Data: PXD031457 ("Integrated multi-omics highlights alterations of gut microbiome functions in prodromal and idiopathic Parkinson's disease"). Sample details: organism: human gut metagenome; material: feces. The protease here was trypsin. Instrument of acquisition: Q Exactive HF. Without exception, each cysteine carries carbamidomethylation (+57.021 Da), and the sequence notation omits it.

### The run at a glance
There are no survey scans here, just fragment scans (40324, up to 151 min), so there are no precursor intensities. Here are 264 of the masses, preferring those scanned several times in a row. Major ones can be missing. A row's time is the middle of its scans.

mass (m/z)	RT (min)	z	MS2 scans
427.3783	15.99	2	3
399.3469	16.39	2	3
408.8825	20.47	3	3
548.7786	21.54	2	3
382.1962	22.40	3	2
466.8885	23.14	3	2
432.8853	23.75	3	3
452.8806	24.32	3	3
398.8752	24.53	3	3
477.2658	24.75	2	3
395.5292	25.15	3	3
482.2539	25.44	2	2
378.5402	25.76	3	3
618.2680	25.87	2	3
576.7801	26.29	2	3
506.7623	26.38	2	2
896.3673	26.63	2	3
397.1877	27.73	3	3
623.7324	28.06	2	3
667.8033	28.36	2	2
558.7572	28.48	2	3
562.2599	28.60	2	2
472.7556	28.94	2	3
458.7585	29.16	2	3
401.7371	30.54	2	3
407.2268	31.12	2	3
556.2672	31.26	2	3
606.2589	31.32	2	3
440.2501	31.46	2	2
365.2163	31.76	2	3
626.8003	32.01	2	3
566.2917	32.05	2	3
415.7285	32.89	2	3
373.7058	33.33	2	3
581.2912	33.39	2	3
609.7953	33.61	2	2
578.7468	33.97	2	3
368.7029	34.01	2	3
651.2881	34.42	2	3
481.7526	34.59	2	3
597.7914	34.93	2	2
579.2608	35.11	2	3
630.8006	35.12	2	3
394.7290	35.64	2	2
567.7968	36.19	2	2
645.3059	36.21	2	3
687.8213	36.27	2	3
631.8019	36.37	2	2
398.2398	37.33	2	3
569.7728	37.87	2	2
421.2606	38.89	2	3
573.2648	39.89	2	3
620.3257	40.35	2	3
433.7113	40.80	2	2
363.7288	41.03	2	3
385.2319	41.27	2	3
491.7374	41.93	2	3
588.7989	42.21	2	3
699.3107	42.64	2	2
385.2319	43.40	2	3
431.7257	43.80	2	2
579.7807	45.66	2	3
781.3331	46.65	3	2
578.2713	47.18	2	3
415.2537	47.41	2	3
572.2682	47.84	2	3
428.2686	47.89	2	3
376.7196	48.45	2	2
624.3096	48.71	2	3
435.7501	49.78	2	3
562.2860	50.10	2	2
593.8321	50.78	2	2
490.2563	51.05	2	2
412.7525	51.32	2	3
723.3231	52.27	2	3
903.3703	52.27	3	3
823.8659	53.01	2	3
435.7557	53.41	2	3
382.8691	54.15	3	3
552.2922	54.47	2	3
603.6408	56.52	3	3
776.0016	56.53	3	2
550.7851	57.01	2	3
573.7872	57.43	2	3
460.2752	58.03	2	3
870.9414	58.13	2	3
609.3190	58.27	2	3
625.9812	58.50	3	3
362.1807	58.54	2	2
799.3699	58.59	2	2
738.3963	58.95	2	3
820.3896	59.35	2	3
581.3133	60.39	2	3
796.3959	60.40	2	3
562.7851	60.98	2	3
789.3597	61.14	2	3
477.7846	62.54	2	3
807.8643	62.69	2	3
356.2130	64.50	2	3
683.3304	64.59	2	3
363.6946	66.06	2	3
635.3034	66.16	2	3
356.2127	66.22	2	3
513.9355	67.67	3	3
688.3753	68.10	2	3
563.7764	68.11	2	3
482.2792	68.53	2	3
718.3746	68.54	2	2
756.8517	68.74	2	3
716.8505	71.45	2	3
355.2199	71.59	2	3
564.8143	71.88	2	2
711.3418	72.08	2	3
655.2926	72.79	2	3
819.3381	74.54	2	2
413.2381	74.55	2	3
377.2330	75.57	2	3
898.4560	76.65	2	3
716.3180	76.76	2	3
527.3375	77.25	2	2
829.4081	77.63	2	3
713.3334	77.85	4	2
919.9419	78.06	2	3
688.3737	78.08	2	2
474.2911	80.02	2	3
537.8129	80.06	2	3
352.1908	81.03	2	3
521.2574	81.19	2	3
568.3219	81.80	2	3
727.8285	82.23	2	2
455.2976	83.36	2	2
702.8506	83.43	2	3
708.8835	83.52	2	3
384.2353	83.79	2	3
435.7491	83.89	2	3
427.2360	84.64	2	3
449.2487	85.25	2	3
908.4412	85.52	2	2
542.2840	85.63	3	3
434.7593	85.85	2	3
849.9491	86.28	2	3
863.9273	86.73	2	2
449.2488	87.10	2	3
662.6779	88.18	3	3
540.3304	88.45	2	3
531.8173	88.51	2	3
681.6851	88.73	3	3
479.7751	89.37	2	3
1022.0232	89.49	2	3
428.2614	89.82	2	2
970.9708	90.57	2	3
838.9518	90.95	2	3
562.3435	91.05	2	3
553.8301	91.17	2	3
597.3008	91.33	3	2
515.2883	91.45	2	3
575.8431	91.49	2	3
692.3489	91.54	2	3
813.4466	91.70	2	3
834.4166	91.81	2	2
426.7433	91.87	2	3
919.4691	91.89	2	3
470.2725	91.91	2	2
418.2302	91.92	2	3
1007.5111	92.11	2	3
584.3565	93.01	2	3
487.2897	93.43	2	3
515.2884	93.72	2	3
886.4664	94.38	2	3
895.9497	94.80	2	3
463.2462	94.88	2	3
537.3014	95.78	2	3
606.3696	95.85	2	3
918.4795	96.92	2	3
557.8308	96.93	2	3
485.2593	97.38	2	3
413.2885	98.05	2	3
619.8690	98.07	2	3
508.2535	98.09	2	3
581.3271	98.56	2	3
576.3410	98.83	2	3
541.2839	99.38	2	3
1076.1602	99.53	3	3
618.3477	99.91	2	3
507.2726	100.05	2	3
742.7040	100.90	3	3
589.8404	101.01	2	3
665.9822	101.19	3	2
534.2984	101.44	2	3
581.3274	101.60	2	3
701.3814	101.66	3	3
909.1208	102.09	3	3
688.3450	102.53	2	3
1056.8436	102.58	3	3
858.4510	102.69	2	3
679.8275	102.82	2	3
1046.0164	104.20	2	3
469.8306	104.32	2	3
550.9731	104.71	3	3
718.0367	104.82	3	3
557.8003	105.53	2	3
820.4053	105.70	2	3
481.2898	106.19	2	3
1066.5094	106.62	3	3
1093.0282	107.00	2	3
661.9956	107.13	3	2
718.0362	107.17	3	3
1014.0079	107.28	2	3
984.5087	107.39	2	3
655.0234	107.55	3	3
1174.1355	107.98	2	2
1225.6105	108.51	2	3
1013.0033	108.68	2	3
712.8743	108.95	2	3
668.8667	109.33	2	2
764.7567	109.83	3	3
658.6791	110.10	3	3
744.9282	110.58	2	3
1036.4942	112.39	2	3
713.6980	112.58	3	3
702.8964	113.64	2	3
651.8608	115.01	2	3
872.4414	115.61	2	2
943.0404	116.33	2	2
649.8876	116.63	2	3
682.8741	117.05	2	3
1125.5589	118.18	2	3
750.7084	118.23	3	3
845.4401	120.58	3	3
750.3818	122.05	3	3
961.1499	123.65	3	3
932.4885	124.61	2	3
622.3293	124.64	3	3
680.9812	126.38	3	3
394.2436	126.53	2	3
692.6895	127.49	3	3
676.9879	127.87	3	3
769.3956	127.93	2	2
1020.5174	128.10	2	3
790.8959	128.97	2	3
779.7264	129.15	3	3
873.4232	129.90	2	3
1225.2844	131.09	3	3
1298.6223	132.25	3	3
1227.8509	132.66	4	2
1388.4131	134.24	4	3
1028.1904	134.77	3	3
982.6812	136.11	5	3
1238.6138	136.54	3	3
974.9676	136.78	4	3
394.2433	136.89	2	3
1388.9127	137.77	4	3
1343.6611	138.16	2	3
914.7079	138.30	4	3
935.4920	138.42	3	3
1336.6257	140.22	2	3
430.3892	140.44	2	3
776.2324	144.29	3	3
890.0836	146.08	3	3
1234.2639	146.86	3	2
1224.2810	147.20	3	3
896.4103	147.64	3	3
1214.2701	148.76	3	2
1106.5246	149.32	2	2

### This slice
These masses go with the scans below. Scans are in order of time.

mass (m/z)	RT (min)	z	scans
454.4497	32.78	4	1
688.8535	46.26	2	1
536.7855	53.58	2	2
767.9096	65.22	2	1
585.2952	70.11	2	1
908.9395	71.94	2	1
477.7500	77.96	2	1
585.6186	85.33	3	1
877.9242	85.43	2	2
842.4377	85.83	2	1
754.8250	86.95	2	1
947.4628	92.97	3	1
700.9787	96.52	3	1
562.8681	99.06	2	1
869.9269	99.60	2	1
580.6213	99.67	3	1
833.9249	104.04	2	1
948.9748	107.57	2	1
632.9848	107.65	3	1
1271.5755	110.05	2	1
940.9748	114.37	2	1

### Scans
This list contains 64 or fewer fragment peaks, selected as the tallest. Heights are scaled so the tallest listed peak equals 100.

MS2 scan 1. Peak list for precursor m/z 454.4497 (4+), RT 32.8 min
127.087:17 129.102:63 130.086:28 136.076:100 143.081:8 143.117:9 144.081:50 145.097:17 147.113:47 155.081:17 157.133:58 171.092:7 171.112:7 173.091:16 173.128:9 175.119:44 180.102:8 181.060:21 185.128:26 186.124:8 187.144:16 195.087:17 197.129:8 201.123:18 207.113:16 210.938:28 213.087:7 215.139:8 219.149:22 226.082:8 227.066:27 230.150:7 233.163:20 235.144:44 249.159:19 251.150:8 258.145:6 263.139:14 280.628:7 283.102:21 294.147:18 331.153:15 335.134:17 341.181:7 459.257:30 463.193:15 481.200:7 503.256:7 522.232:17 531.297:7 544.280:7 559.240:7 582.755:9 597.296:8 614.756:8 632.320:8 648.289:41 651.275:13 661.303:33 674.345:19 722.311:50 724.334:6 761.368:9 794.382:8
Assigned peaks: y_1+ 147.11, y_2+ 294.15, y_4++ 280.63, y_5+ 661.30, y_5++ 331.15, y_9++ 559.24, y_1-H2O+ 129.10, y_1-NH3+ 130.09, y_2-CH4SO+ 230.15, y_5-CH4SO+ 597.30, y_10-NH3++ 614.76, b_2-H2O+ 226.08, b_2-NH3+ 227.07, b_3-H2O+ 283.10, b_5-H2O+ 481.20
Possible identities:
- QDGPTAQGHFDTHEM[+15.9949]K: fairly confident

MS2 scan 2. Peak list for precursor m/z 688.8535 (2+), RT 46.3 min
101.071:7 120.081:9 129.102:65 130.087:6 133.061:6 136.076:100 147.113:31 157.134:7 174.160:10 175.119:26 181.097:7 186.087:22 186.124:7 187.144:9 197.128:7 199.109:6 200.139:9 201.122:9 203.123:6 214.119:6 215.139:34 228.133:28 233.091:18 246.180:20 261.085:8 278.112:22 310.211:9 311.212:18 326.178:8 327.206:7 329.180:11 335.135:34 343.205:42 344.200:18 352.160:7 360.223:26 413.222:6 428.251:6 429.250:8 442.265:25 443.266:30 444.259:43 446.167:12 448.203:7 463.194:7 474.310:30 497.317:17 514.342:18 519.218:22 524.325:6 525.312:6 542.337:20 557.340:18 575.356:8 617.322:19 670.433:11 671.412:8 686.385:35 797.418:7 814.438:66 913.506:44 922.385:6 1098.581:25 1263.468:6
Assigned peaks: y_1+ 175.12, y_3+ 343.21, y_4+ 444.26, y_5+ 557.34, y_6+ 686.39, y_7+ 814.44, y_8+ 913.51, y_10+ 1098.58, b_2+ 278.11, b_3+ 335.14, b_4+ 463.19, y_3-NH3+ 326.18, y_7-NH3+ 797.42, b_2-NH3+ 261.09, b_4-NH3+ 446.17, int. TP-H2O 181.10, int. GQ 186.09, int. IT-CO 187.14, int. IT-H2O 197.13, int. TP 199.11, int. QV-CO 200.14, int. IT 215.14, int. QV 228.13, imm. Q 101.07, imm. Y 136.08
Possible identities:
- YNGQVQEITPAR at M+1: confident

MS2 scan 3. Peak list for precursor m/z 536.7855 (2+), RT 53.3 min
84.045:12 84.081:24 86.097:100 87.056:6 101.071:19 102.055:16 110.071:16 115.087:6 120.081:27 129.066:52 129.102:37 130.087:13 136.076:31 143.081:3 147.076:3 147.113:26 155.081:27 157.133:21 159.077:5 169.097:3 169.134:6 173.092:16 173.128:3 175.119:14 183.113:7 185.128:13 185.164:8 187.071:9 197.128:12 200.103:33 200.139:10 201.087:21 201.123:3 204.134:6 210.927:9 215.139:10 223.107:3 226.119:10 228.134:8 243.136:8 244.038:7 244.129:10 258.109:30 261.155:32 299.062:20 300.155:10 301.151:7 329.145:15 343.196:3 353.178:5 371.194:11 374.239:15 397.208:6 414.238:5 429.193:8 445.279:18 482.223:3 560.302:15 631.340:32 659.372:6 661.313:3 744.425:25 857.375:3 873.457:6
Assigned peaks: y_1+ 147.11, y_2+ 261.16, y_3+ 374.24, y_4+ 445.28, y_5+ 560.30, y_6+ 631.34, y_7+ 744.43, b_2+ 129.07, b_3+ 200.10, b_4+ 329.15, y_1-H2O+ 129.10, y_1-NH3+ 130.09, y_2-NH3+ 244.13, a_2+ 101.07, a_4+ 301.15, int. LA-CO 157.13, int. AD-CO 159.08, int. AE-CO 173.09, int. LA 185.13, int. AD 187.07, int. LN-CO 200.14, int. AE 201.09, int. EL-CO 215.14, int. LN 228.13, int. EL 243.14, int. GAE 258.11, int. LAD 300.16, int. GAEL 371.19, int. ELAD 429.19, imm. E-H2O 84.05, imm. K-NH3 84.08, imm. L/I 86.10, imm. N 87.06, imm. E 102.06
Possible identities:
- AGAELADALNK: fairly confident

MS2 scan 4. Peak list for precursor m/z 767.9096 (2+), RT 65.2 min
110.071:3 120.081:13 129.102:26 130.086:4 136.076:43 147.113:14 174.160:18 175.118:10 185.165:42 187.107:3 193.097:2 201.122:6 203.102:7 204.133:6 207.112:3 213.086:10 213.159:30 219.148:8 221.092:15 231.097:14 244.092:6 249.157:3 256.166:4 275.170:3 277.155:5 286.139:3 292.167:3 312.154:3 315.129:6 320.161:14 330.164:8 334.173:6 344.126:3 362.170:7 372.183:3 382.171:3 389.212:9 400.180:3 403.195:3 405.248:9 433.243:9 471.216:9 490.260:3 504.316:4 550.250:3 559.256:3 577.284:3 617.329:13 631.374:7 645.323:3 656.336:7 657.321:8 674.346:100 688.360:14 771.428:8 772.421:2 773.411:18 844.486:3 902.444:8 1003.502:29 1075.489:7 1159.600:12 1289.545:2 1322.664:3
Assigned peaks: y_1+ 147.11, y_2+ 204.13, y_3+ 275.17, y_4+ 389.21, y_5+ 490.26, y_7+ 674.35, y_8+ 773.41, y_9+ 902.44, y_10+ 1003.50, y_12+ 1159.60, y_13+ 1322.66, b_2+ 213.16, b_4+ 433.24, y_1-H2O+ 129.10, y_1-NH3+ 130.09, y_2-NH3+ 187.11, y_4-NH3+ 372.18, y_7-H2O+ 656.34, y_7-NH3+ 657.32, a_2+ 185.17, a_4+ 405.25, int. YG-CO 193.10, int. VT 201.12, int. TE-CO 203.10, int. TE-H2O 213.09, int. YG 221.09, int. TE 231.10, int. LY-CO 249.16, int. LY 277.16, int. PST 286.14, int. VTE-H2O 312.15, int. YGV 320.16, int. VTE 330.16, int. LYG 334.17, int. PSTN 400.18, int. PSTNA 471.22, imm. Y 136.08
Possible identities:
- VLYGVTEVPSTNAGK: confident

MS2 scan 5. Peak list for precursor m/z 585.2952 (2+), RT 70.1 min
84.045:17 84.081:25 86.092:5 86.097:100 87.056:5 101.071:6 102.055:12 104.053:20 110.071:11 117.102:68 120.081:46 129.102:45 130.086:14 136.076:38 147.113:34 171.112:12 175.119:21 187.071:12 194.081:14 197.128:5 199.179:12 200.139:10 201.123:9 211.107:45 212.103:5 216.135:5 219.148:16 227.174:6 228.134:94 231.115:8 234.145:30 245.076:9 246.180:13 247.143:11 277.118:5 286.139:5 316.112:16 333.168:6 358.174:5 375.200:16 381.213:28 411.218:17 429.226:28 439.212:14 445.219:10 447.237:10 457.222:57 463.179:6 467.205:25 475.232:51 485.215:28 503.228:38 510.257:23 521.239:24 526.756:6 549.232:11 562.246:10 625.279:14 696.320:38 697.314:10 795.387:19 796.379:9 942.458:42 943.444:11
Assigned peaks: y_1+ 147.11, y_2+ 234.15, y_3+ 381.21, y_4+ 510.26, y_5+ 625.28, y_6+ 696.32, y_7+ 795.39, y_8+ 942.46, b_2+ 228.13, b_3+ 375.20, y_1-H2O+ 129.10, y_1-NH3+ 130.09, y_2-H2O+ 216.14, y_9-H2O++ 526.76, b_2-NH3+ 211.11, b_3-NH3+ 358.17, a_2+ 200.14, int. VAD 286.14, int. ADE 316.11, int. ADEF 463.18, imm. E-H2O 84.05, imm. K-NH3 84.08, imm. Q 101.07, imm. E 102.06, imm. F 120.08, y_6+ iso1 697.31, y_7+ iso1 796.38
Possible identities:
- VQFVADEFSK: confident

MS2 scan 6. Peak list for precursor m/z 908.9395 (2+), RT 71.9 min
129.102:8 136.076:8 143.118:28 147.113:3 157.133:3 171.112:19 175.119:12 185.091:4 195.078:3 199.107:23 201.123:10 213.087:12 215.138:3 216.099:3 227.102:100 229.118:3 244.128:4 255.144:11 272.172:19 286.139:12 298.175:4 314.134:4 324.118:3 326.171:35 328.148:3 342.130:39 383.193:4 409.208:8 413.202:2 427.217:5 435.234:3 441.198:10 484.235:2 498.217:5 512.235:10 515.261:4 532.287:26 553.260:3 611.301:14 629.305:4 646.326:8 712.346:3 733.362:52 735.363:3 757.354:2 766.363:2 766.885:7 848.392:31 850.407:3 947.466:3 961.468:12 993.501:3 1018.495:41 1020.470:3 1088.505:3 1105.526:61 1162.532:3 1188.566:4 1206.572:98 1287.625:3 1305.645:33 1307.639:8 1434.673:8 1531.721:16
Assigned peaks: y_1+ 175.12, y_2+ 272.17, y_3+ 435.23, y_4+ 532.29, y_5+ 646.33, y_6+ 733.36, y_7+ 848.39, y_8+ 961.47, y_9+ 1018.50, y_10+ 1105.53, y_10++ 553.26, y_11+ 1206.57, y_12+ 1305.65, y_13+ 1434.67, y_14+ 1531.72, y_14++ 766.36, b_2+ 171.11, b_3+ 286.14, b_4+ 383.19, b_5+ 512.24, b_6+ 611.30, b_7+ 712.35, y_2-NH3+ 255.14, y_4-NH3+ 515.26, y_5-NH3+ 629.31, y_10-NH3+ 1088.51, y_11-H2O+ 1188.57, y_12-H2O+ 1287.63, y_14-H2O++ 757.35, a_2+ 143.12, a_5+ 484.24, int. DP-CO 185.09, int. PE-CO 199.11, int. VT 201.12, int. DP 213.09, int. PE 227.10, int. ID 229.12, int. DPE-H2O 324.12, int. IDP 326.17, int. DPE 342.13, int. PEVT 427.22, int. DPEV 441.20, imm. Y 136.08
Possible identities:
- GIDPEVTSGIDSNPYPR: confident

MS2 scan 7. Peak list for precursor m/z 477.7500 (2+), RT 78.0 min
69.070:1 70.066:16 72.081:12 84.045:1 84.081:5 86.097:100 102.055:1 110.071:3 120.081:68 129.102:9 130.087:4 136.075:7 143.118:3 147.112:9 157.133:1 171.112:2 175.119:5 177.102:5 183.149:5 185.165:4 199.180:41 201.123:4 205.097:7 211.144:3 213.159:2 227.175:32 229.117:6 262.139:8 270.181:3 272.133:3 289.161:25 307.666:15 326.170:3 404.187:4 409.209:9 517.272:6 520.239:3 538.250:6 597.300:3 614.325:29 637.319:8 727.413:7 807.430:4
Assigned peaks: y_1+ 147.11, y_2+ 262.14, y_3+ 409.21, y_4+ 538.25, y_5+ 637.32, y_7+ 807.43, b_2+ 205.10, y_1-H2O+ 129.10, y_1-NH3+ 130.09, y_4-H2O+ 520.24, a_2+ 177.10, int. GI-CO 143.12, int. GI 171.11, int. IV-CO 185.17, int. VE-CO 201.12, int. IV 213.16, int. VE 229.12, int. GIV 270.18, imm. V 72.08, imm. E-H2O 84.05, imm. K-NH3 84.08, imm. L/I 86.10, imm. E 102.06, imm. F 120.08
Possible identities:
- FGIVEFDK: confident

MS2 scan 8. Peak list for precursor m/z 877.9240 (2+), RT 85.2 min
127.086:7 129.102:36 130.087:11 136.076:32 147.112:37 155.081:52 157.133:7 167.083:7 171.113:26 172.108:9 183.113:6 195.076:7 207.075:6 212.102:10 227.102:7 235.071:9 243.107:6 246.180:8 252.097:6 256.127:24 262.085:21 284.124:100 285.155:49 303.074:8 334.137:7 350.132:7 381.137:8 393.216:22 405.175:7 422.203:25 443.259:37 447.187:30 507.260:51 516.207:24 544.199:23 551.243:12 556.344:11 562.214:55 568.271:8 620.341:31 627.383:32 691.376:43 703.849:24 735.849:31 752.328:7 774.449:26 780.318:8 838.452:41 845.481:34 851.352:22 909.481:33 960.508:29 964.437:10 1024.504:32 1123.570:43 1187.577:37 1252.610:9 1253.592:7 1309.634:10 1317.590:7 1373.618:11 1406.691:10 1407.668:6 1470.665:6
Assigned peaks: y_1+ 147.11, y_2+ 246.18, y_3+ 393.22, y_4+ 507.26, y_5+ 620.34, y_6+ 691.38, y_7+ 838.45, y_8+ 909.48, y_9+ 1024.50, y_10+ 1187.58, y_12+ 1373.62, y_13+ 1470.67, y_13++ 735.85, b_2+ 171.11, b_3+ 285.16, b_6+ 568.27, y_1-H2O+ 129.10, y_1-NH3+ 130.09, y_4-CH4SO+ 443.26, y_5-CH4SO+ 556.34, y_6-CH4SO+ 627.38, y_7-CH4SO+ 774.45, y_8-CH4SO+ 845.48, y_9-CH4SO+ 960.51, y_10-CH4SO+ 1123.57, y_11-CH4SO+ 1252.61, y_12-CH4SO+ 1309.63, y_13-CH4SO+ 1406.69, y_13-CH4SO++ 703.85, b_5-NH3+ 422.20, b_6-NH3+ 551.24, int. PG-CO 127.09, int. PG 155.08, int. NP 212.10, int. NM[+15.9949] 262.09, int. PGE 284.12, int. DAF 334.14, int. GEY 350.13, int. DAFA 405.18, int. PGEY 447.19, int. PGEYD 562.21, imm. Y 136.08
Possible identities:
- LGNPGEYDAFAINM[+15.9949]VK: confident

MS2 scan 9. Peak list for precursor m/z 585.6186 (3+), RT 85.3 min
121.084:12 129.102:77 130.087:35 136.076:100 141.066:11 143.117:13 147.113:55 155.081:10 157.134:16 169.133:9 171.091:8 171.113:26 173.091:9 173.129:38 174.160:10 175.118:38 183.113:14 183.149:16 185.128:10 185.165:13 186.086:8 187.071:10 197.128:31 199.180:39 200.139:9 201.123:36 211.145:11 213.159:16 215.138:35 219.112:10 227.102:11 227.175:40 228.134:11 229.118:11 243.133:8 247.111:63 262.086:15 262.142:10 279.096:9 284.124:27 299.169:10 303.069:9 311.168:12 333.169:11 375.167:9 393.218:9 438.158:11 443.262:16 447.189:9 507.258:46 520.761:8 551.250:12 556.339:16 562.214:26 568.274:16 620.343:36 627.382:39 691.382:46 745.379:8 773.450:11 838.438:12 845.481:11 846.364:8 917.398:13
The same neutral mass as scan 8, at another charge and at about the same time. The peaks in common include that scan's b_2+, b_6+, y_1+, y_3+, y_4+, y_5+, y_6+ and y_7+.
Assigned peaks: y_1+ 147.11, y_3+ 393.22, y_4+ 507.26, y_5+ 620.34, y_6+ 691.38, y_7+ 838.44, b_2+ 171.11, b_6+ 568.27, b_8+ 846.36, b_9+ 917.40, y_1-H2O+ 129.10, y_1-NH3+ 130.09, y_4-CH4SO+ 443.26, y_5-CH4SO+ 556.34, y_6-CH4SO+ 627.38, y_8-CH4SO+ 845.48, b_6-NH3+ 551.25, a_2+ 143.12, int. PGE 284.12, int. AIN 299.17, int. INM[+15.9949] 375.17, int. PGEY 447.19, int. PGEYD 562.21, imm. Y 136.08
Possible identities:
- LGNPGEYDAFAINM[+15.9949]VK: confident

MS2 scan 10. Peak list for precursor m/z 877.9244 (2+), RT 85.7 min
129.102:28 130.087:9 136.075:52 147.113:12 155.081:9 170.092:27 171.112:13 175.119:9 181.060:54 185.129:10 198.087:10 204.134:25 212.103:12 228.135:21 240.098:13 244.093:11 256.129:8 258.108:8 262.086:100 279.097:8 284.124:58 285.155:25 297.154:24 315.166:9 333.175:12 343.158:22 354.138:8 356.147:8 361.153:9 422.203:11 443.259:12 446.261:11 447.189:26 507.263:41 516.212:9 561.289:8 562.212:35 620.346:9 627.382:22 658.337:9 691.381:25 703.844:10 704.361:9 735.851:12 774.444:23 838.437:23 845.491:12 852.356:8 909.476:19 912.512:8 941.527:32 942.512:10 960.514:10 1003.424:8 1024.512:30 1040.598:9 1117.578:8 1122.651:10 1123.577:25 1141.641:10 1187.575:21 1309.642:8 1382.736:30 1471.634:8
The same neutral mass as scan 9, in a different charge state and at about the same time. Shared peaks include that scan's b_2+, y_1+, y_4+, y_5+, y_6+ and y_7+.
Assigned peaks: y_1+ 147.11, y_4+ 507.26, y_5+ 620.35, y_6+ 691.38, y_7+ 838.44, y_8+ 909.48, y_9+ 1024.51, y_10+ 1187.58, y_13++ 735.85, b_2+ 171.11, b_3+ 285.16, y_1-H2O+ 129.10, y_1-NH3+ 130.09, y_4-CH4SO+ 443.26, y_6-CH4SO+ 627.38, y_7-CH4SO+ 774.44, y_8-CH4SO+ 845.49, y_9-CH4SO+ 960.51, y_10-CH4SO+ 1123.58, y_12-CH4SO+ 1309.64, y_13-CH4SO++ 703.84, b_5-NH3+ 422.20, int. PGE 284.12, int. NM[+15.9949]V 361.15, int. PGEY 447.19, int. PGEYD 562.21, imm. Y 136.08
Possible identities:
- LGNPGEYDAFAINM[+15.9949]VK: confident

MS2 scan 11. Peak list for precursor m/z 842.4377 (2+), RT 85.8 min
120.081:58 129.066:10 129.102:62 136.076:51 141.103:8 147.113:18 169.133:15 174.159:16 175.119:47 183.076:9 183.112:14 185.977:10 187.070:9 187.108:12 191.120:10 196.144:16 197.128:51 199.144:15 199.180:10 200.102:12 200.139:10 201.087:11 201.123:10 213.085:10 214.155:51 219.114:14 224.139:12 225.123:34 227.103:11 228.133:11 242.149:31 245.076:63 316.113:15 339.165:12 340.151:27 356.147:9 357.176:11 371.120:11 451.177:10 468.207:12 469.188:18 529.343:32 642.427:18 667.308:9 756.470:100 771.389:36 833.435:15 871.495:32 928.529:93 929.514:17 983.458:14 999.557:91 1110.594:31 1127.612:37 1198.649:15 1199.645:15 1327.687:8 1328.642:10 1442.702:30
Assigned peaks: y_1+ 175.12, y_5+ 529.34, y_6+ 642.43, y_7+ 756.47, y_8+ 871.50, y_10+ 999.56, y_11+ 1127.61, y_12+ 1198.65, y_13+ 1327.69, y_14+ 1442.70, b_2+ 242.15, b_3+ 357.18, y_11-NH3+ 1110.59, b_2-H2O+ 224.14, b_2-NH3+ 225.12, b_3-H2O+ 339.17, b_3-NH3+ 340.15, b_4-H2O+ 468.21, b_4-NH3+ 469.19, b_6-H2O+ 667.31, a_2+ 214.16, precursor-H2O++ 833.44, int. AG 129.07, int. EA-H2O 183.08, int. AQ 200.10, int. NI-CO 200.14, int. EA 201.09, int. NI 228.13, int. DE 245.08, int. DEA 316.11, y_12+ iso1 1199.65
Possible identities:
- QLDEAQAGDNIGALLR: confident

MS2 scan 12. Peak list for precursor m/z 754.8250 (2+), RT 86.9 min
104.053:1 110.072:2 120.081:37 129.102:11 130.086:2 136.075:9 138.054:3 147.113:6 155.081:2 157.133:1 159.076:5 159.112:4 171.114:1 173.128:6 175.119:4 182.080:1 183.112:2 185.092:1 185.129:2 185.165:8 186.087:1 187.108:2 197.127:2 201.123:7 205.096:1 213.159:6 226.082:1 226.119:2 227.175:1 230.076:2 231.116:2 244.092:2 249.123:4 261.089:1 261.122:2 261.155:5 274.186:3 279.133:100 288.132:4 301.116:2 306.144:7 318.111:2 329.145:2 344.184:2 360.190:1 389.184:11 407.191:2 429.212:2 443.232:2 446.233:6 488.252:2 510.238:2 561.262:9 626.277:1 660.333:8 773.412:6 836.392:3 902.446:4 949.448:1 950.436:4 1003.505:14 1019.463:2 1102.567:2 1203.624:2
Assigned peaks: none made
Possible identities: no confident match

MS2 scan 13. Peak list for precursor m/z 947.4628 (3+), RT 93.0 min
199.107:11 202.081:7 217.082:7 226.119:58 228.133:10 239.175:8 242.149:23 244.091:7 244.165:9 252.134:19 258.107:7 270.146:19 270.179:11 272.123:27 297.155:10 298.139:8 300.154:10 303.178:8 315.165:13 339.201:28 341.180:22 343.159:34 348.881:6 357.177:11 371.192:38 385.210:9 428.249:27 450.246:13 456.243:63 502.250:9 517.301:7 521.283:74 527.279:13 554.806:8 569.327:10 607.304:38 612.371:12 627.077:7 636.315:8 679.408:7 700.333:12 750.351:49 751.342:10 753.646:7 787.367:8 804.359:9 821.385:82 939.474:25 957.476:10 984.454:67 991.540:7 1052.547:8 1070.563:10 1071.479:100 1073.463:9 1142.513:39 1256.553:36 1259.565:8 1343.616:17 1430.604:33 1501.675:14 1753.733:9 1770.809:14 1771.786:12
Assigned peaks: y_2+ 303.18, y_3+ 450.25, y_4+ 521.28, y_5+ 636.32, y_6+ 750.35, y_7+ 821.39, y_8+ 984.45, y_9+ 1071.48, y_10+ 1142.51, y_11+ 1256.55, y_12+ 1343.62, y_13+ 1430.60, y_14+ 1501.68, y_14++ 751.34, y_17+ 1770.81, b_3+ 300.15, b_4+ 357.18, b_5+ 456.24, b_6+ 569.33, b_10+ 957.48, b_11+ 1070.56, y_7-NH3+ 804.36, y_17-NH3+ 1753.73, b_10-H2O+ 939.47, b_11-H2O+ 1052.55, a_5+ 428.25, int. PT 199.11, int. SN 202.08, int. SE 217.08, int. ADG 244.09, int. PTA-H2O 252.13, int. PTA 270.15, int. GVI 270.18, int. DGV 272.12, int. PTAA 341.18, int. ADGV 343.16, int. DGVI 385.21, y_17+ iso1 1771.79
Possible identities:
- IADGVIATSELPTAASSNASYANDAFQR: confident

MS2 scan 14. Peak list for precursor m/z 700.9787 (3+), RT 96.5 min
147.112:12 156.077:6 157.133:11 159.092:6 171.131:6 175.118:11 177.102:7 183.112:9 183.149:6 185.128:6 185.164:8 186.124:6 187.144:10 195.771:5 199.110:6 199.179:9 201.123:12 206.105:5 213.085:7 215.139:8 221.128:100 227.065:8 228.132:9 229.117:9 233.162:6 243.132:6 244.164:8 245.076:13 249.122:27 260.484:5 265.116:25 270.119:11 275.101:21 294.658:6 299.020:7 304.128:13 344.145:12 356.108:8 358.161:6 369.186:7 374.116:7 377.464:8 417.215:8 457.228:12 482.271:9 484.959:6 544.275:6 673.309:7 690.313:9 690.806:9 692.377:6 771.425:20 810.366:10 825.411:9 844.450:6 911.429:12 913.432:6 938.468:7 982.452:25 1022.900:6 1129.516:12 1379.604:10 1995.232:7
Assigned peaks: y_1+ 147.11, y_2+ 244.16, y_5+ 544.28, y_6+ 673.31, y_7+ 810.37, y_8+ 911.43, y_9+ 982.45, y_10+ 1129.52, y_12+ 1379.60, y_12++ 690.31, b_2+ 249.12, a_2+ 221.13, int. DEV 344.15, int. EDE-H2O 356.11, int. EDE 374.12, y_12++ iso1 690.81
Possible identities:
- TFEDEVSYFATHEENGPK at M+1: confident

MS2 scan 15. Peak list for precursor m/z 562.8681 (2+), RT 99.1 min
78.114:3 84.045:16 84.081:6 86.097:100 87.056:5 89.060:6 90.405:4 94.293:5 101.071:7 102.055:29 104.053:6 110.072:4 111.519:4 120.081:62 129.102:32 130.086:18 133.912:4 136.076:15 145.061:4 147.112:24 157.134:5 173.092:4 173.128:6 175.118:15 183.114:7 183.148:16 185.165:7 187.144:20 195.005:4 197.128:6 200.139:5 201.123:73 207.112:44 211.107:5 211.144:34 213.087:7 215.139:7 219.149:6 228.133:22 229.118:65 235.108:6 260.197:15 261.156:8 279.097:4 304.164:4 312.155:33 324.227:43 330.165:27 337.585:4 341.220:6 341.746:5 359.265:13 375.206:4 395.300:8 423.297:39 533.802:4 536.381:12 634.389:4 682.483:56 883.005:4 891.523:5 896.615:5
Assigned peaks: y_1+ 147.11, y_2+ 260.20, y_3+ 359.27, y_6+ 682.48, y_6++ 341.75, y_8+ 896.62, b_2+ 229.12, b_3+ 330.17, y_1-H2O+ 129.10, y_1-NH3+ 130.09, b_2-H2O+ 211.11, b_3-H2O+ 312.16, a_2+ 201.12, int. IP-CO 183.15, int. TI-CO 187.14, int. TI-H2O 197.13, int. IP 211.14, int. TI 215.14, int. IPL 324.23, int. PLIV 423.30, int. PLIVI 536.38, imm. E-H2O 84.05, imm. K-NH3 84.08, imm. L/I 86.10, imm. E 102.06
Possible identities:
- VETIPLIVIK: fairly confident

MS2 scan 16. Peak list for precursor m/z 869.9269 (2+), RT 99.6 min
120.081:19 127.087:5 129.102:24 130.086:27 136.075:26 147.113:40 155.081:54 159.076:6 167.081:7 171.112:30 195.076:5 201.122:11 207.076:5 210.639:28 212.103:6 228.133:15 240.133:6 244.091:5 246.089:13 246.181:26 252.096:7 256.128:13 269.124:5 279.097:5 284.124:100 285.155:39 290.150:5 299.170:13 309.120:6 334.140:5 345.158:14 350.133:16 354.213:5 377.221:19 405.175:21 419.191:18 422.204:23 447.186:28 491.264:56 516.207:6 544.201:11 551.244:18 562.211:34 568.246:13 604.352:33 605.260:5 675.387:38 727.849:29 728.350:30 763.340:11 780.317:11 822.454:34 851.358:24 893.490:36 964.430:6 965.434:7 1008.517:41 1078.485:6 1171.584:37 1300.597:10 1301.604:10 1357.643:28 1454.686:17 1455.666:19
Relative to scan 8, this peptide measures about 15.99 Da lighter. The peaks in common include that scan's b_2+, b_3+, y_1+ and y_2+. Moved by the same mass: scan 8's y_3+ to 377.22, y_4+ to 491.26, y_5+ to 604.35, y_6+ to 675.39, y_7+ to 822.45.
Assigned peaks: y_1+ 147.11, y_2+ 246.18, y_3+ 377.22, y_4+ 491.26, y_5+ 604.35, y_6+ 675.39, y_7+ 822.45, y_8+ 893.49, y_9+ 1008.52, y_10+ 1171.58, y_12+ 1357.64, y_13+ 1454.69, y_13++ 727.85, b_2+ 171.11, b_3+ 285.16, y_1-H2O+ 129.10, y_1-NH3+ 130.09, b_5-NH3+ 422.20, b_6-NH3+ 551.24, int. PG-CO 127.09, int. PG 155.08, int. NP 212.10, int. IN 228.13, int. NM 246.09, int. GNP 269.12, int. YD 279.10, int. PGE 284.12, int. AFA 290.15, int. AIN 299.17, int. DAF 334.14, int. NMV 345.16, int. GEY 350.13, int. DAFA 405.18, int. PGEY 447.19, int. PGEYD 562.21, imm. F 120.08, imm. Y 136.08, y_13++ iso1 728.35, y_13+ iso1 1455.67
Possible identities:
- LGNPGEYDAFAINMVK: confident

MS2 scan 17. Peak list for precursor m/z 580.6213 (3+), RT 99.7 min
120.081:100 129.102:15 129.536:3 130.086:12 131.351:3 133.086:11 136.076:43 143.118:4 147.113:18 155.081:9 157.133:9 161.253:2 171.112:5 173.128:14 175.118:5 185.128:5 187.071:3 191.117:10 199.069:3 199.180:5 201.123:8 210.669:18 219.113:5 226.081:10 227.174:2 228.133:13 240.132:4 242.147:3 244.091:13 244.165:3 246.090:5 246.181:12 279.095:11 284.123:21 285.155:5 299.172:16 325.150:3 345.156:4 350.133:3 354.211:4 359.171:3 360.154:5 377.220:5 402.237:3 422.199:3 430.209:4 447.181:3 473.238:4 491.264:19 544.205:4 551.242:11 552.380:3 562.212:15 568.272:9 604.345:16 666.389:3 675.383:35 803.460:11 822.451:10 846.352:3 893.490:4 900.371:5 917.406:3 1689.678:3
Assigned peaks: y_1+ 147.11, y_2+ 246.18, y_3+ 377.22, y_4+ 491.26, y_5+ 604.35, y_6+ 675.38, y_7+ 822.45, y_8+ 893.49, b_2+ 171.11, b_3+ 285.16, b_6+ 568.27, b_8+ 846.35, b_9+ 917.41, y_1-H2O+ 129.10, y_1-NH3+ 130.09, b_5-NH3+ 422.20, b_6-NH3+ 551.24, b_9-NH3+ 900.37, a_2+ 143.12, int. PG 155.08, int. AI-CO 157.13, int. AI 185.13, int. GE 187.07, int. AF-CO 191.12, int. AF 219.11, int. IN 228.13, int. NM 246.09, int. YD 279.10, int. PGE 284.12, int. AIN 299.17, int. NMV 345.16, int. GEY 350.13, int. INM 359.17, int. AINM 430.21, int. PGEY 447.18, int. PGEYD 562.21, imm. F 120.08, imm. Y 136.08
Possible identities:
- LGNPGEYDAFAINMVK at M+1: confident

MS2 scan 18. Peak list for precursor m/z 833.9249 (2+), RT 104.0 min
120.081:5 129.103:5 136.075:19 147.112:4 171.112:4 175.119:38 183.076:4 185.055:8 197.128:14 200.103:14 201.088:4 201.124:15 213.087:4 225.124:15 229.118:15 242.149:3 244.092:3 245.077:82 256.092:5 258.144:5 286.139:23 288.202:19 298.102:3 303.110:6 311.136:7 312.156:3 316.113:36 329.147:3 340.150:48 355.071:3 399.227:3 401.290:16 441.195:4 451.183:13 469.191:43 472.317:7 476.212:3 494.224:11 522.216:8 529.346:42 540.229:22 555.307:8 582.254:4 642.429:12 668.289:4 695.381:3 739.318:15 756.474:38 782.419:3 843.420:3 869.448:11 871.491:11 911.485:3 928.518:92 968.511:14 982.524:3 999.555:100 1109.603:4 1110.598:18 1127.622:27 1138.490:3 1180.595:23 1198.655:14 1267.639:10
Compared with scan 11, the neutral mass is about 17.03 Da lighter. Recurring here: scan 11's y_1+, y_5+, y_6+, y_7+, y_8+, y_10+, y_11+ and y_12+. Moved by the same mass: that scan's b_2+ to 225.12, b_3+ to 340.15.
Assigned peaks: y_1+ 175.12, y_2+ 288.20, y_3+ 401.29, y_4+ 472.32, y_5+ 529.35, y_6+ 642.43, y_7+ 756.47, y_8+ 871.49, y_9+ 928.52, y_10+ 999.56, y_11+ 1127.62, y_12+ 1198.66, b_2+ 225.12, b_3+ 340.15, b_4+ 469.19, b_5+ 540.23, b_6+ 668.29, b_7+ 739.32, b_11+ 1138.49, y_9-NH3+ 911.49, y_10-NH3+ 982.52, y_11-H2O+ 1109.60, y_11-NH3+ 1110.60, y_11-H2O++ 555.31, b_4-H2O+ 451.18, b_5-H2O+ 522.22, a_2+ 197.13, a_3+ 312.16, a_4+ 441.20, int. IG 171.11, int. EA-H2O 183.08, int. AQ 200.10, int. EA 201.09, int. LD-CO 201.12, int. LD 229.12, int. IGA 242.15, int. AGD 244.09, int. DE 245.08, int. DEA-H2O 298.10, int. EAQ-H2O 311.14, int. DEA 316.11, int. EAQ 329.15
Possible identities:
- [-17.0265]-QLDEAQAGDNIGALLR: confident

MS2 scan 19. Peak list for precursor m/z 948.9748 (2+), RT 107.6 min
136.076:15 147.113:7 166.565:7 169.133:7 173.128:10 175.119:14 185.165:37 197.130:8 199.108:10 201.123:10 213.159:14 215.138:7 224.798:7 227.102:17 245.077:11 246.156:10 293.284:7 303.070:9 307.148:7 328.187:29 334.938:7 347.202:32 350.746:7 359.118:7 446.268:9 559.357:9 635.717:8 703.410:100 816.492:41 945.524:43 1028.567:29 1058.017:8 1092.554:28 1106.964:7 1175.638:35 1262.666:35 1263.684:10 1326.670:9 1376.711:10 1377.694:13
Assigned peaks: y_1+ 175.12, y_2+ 246.16, y_3+ 347.20, y_4+ 446.27, y_5+ 559.36, y_7+ 703.41, y_8+ 816.49, y_9+ 945.52, y_10+ 1092.55, y_12+ 1326.67, b_2+ 213.16, b_3+ 328.19, y_10-CH4SO+ 1028.57, y_11-CH4SO+ 1175.64, y_12-CH4SO+ 1262.67, y_13-CH4SO+ 1376.71, a_2+ 185.17, int. SL-CO 173.13, int. SL 201.12, int. DE 245.08, int. DEN 359.12, y_12-CH4SO+ iso1 1263.68, y_13-CH4SO+ iso1 1377.69
Possible identities:
- LVDENSFM[+15.9949]EIGSLVTAR: confident

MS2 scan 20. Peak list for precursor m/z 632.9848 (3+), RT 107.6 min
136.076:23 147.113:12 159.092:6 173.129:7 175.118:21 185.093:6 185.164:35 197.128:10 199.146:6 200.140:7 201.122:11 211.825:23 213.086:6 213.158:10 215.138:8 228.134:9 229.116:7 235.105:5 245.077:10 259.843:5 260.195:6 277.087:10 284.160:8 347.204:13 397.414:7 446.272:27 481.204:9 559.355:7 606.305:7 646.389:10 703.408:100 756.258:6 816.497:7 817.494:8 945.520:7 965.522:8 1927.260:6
The same neutral mass as scan 19, at another charge and at about the same time. The peaks in common include scan 19's b_2+, y_1+, y_3+, y_4+, y_5+, y_7+ and y_8+.
Assigned peaks: y_1+ 175.12, y_3+ 347.20, y_4+ 446.27, y_5+ 559.36, y_6+ 646.39, y_7+ 703.41, y_8+ 816.50, b_2+ 213.16, a_2+ 185.16, int. SL-CO 173.13, int. SL 201.12, int. SF 235.11, int. DE 245.08, int. M[+15.9949]E 277.09, y_8+ iso1 817.49
Possible identities:
- LVDENSFM[+15.9949]EIGSLVTAR: confident

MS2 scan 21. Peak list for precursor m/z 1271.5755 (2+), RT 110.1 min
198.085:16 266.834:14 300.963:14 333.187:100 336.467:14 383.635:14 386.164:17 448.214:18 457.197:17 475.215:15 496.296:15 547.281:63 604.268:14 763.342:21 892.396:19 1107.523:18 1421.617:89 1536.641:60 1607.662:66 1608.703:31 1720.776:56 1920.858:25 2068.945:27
Assigned peaks: y_3+ 333.19, y_4+ 448.21, y_5+ 547.28, y_7+ 763.34, y_8+ 892.40, y_13+ 1421.62, y_14+ 1536.64, y_16+ 1720.78, y_18+ 1920.86, b_5+ 475.22, b_4-H2O+ 386.16, b_5-H2O+ 457.20, b_6-H2O+ 604.27
Possible identities:
- STNTAFAELADGEETIETDVDTGR: fairly confident

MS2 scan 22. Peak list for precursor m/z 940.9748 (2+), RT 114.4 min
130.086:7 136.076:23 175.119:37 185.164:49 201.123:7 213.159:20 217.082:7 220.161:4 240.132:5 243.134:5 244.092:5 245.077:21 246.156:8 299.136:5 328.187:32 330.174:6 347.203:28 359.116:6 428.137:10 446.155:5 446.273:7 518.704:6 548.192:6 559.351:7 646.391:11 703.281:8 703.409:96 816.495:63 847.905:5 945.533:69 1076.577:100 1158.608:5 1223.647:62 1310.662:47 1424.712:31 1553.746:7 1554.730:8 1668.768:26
Relative to scan 20, this peptide measures about 16.00 Da lighter. Shared peaks include that scan's b_2+, y_1+, y_3+, y_4+, y_5+, y_6+, y_7+ and y_8+.
Assigned peaks: y_1+ 175.12, y_2+ 246.16, y_3+ 347.20, y_4+ 446.27, y_5+ 559.35, y_6+ 646.39, y_7+ 703.41, y_8+ 816.50, y_9+ 945.53, y_10+ 1076.58, y_11+ 1223.65, y_12+ 1310.66, y_13+ 1424.71, y_14+ 1553.75, y_15+ 1668.77, b_2+ 213.16, b_3+ 328.19, y_3-NH3+ 330.17, a_2+ 185.16, int. SL 201.12, int. DE-CO 217.08, int. EI 243.13, int. EN 244.09, int. DE 245.08, int. DEN 359.12, int. DENS 446.16, y_14+ iso1 1554.73
Possible identities:
- LVDENSFMEIGSLVTAR: confident

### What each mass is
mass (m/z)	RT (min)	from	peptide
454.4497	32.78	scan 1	QDGPTAQGHFDTHEM[+15.9949]K
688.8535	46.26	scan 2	YNGQVQEITPAR at M+1
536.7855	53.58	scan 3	AGAELADALNK
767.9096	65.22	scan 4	VLYGVTEVPSTNAGK
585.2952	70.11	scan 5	VQFVADEFSK
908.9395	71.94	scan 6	GIDPEVTSGIDSNPYPR
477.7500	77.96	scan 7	FGIVEFDK
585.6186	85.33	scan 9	LGNPGEYDAFAINM[+15.9949]VK
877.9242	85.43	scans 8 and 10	LGNPGEYDAFAINM[+15.9949]VK
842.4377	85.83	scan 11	QLDEAQAGDNIGALLR
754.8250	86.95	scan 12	unlabelled
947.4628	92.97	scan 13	IADGVIATSELPTAASSNASYANDAFQR
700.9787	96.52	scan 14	TFEDEVSYFATHEENGPK at M+1
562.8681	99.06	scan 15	VETIPLIVIK
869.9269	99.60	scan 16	LGNPGEYDAFAINMVK
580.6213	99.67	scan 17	LGNPGEYDAFAINMVK at M+1
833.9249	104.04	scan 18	[-17.0265]-QLDEAQAGDNIGALLR
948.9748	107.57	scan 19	LVDENSFM[+15.9949]EIGSLVTAR
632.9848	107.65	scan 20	LVDENSFM[+15.9949]EIGSLVTAR
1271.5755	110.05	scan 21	STNTAFAELADGEETIETDVDTGR
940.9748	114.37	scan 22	LVDENSFMEIGSLVTAR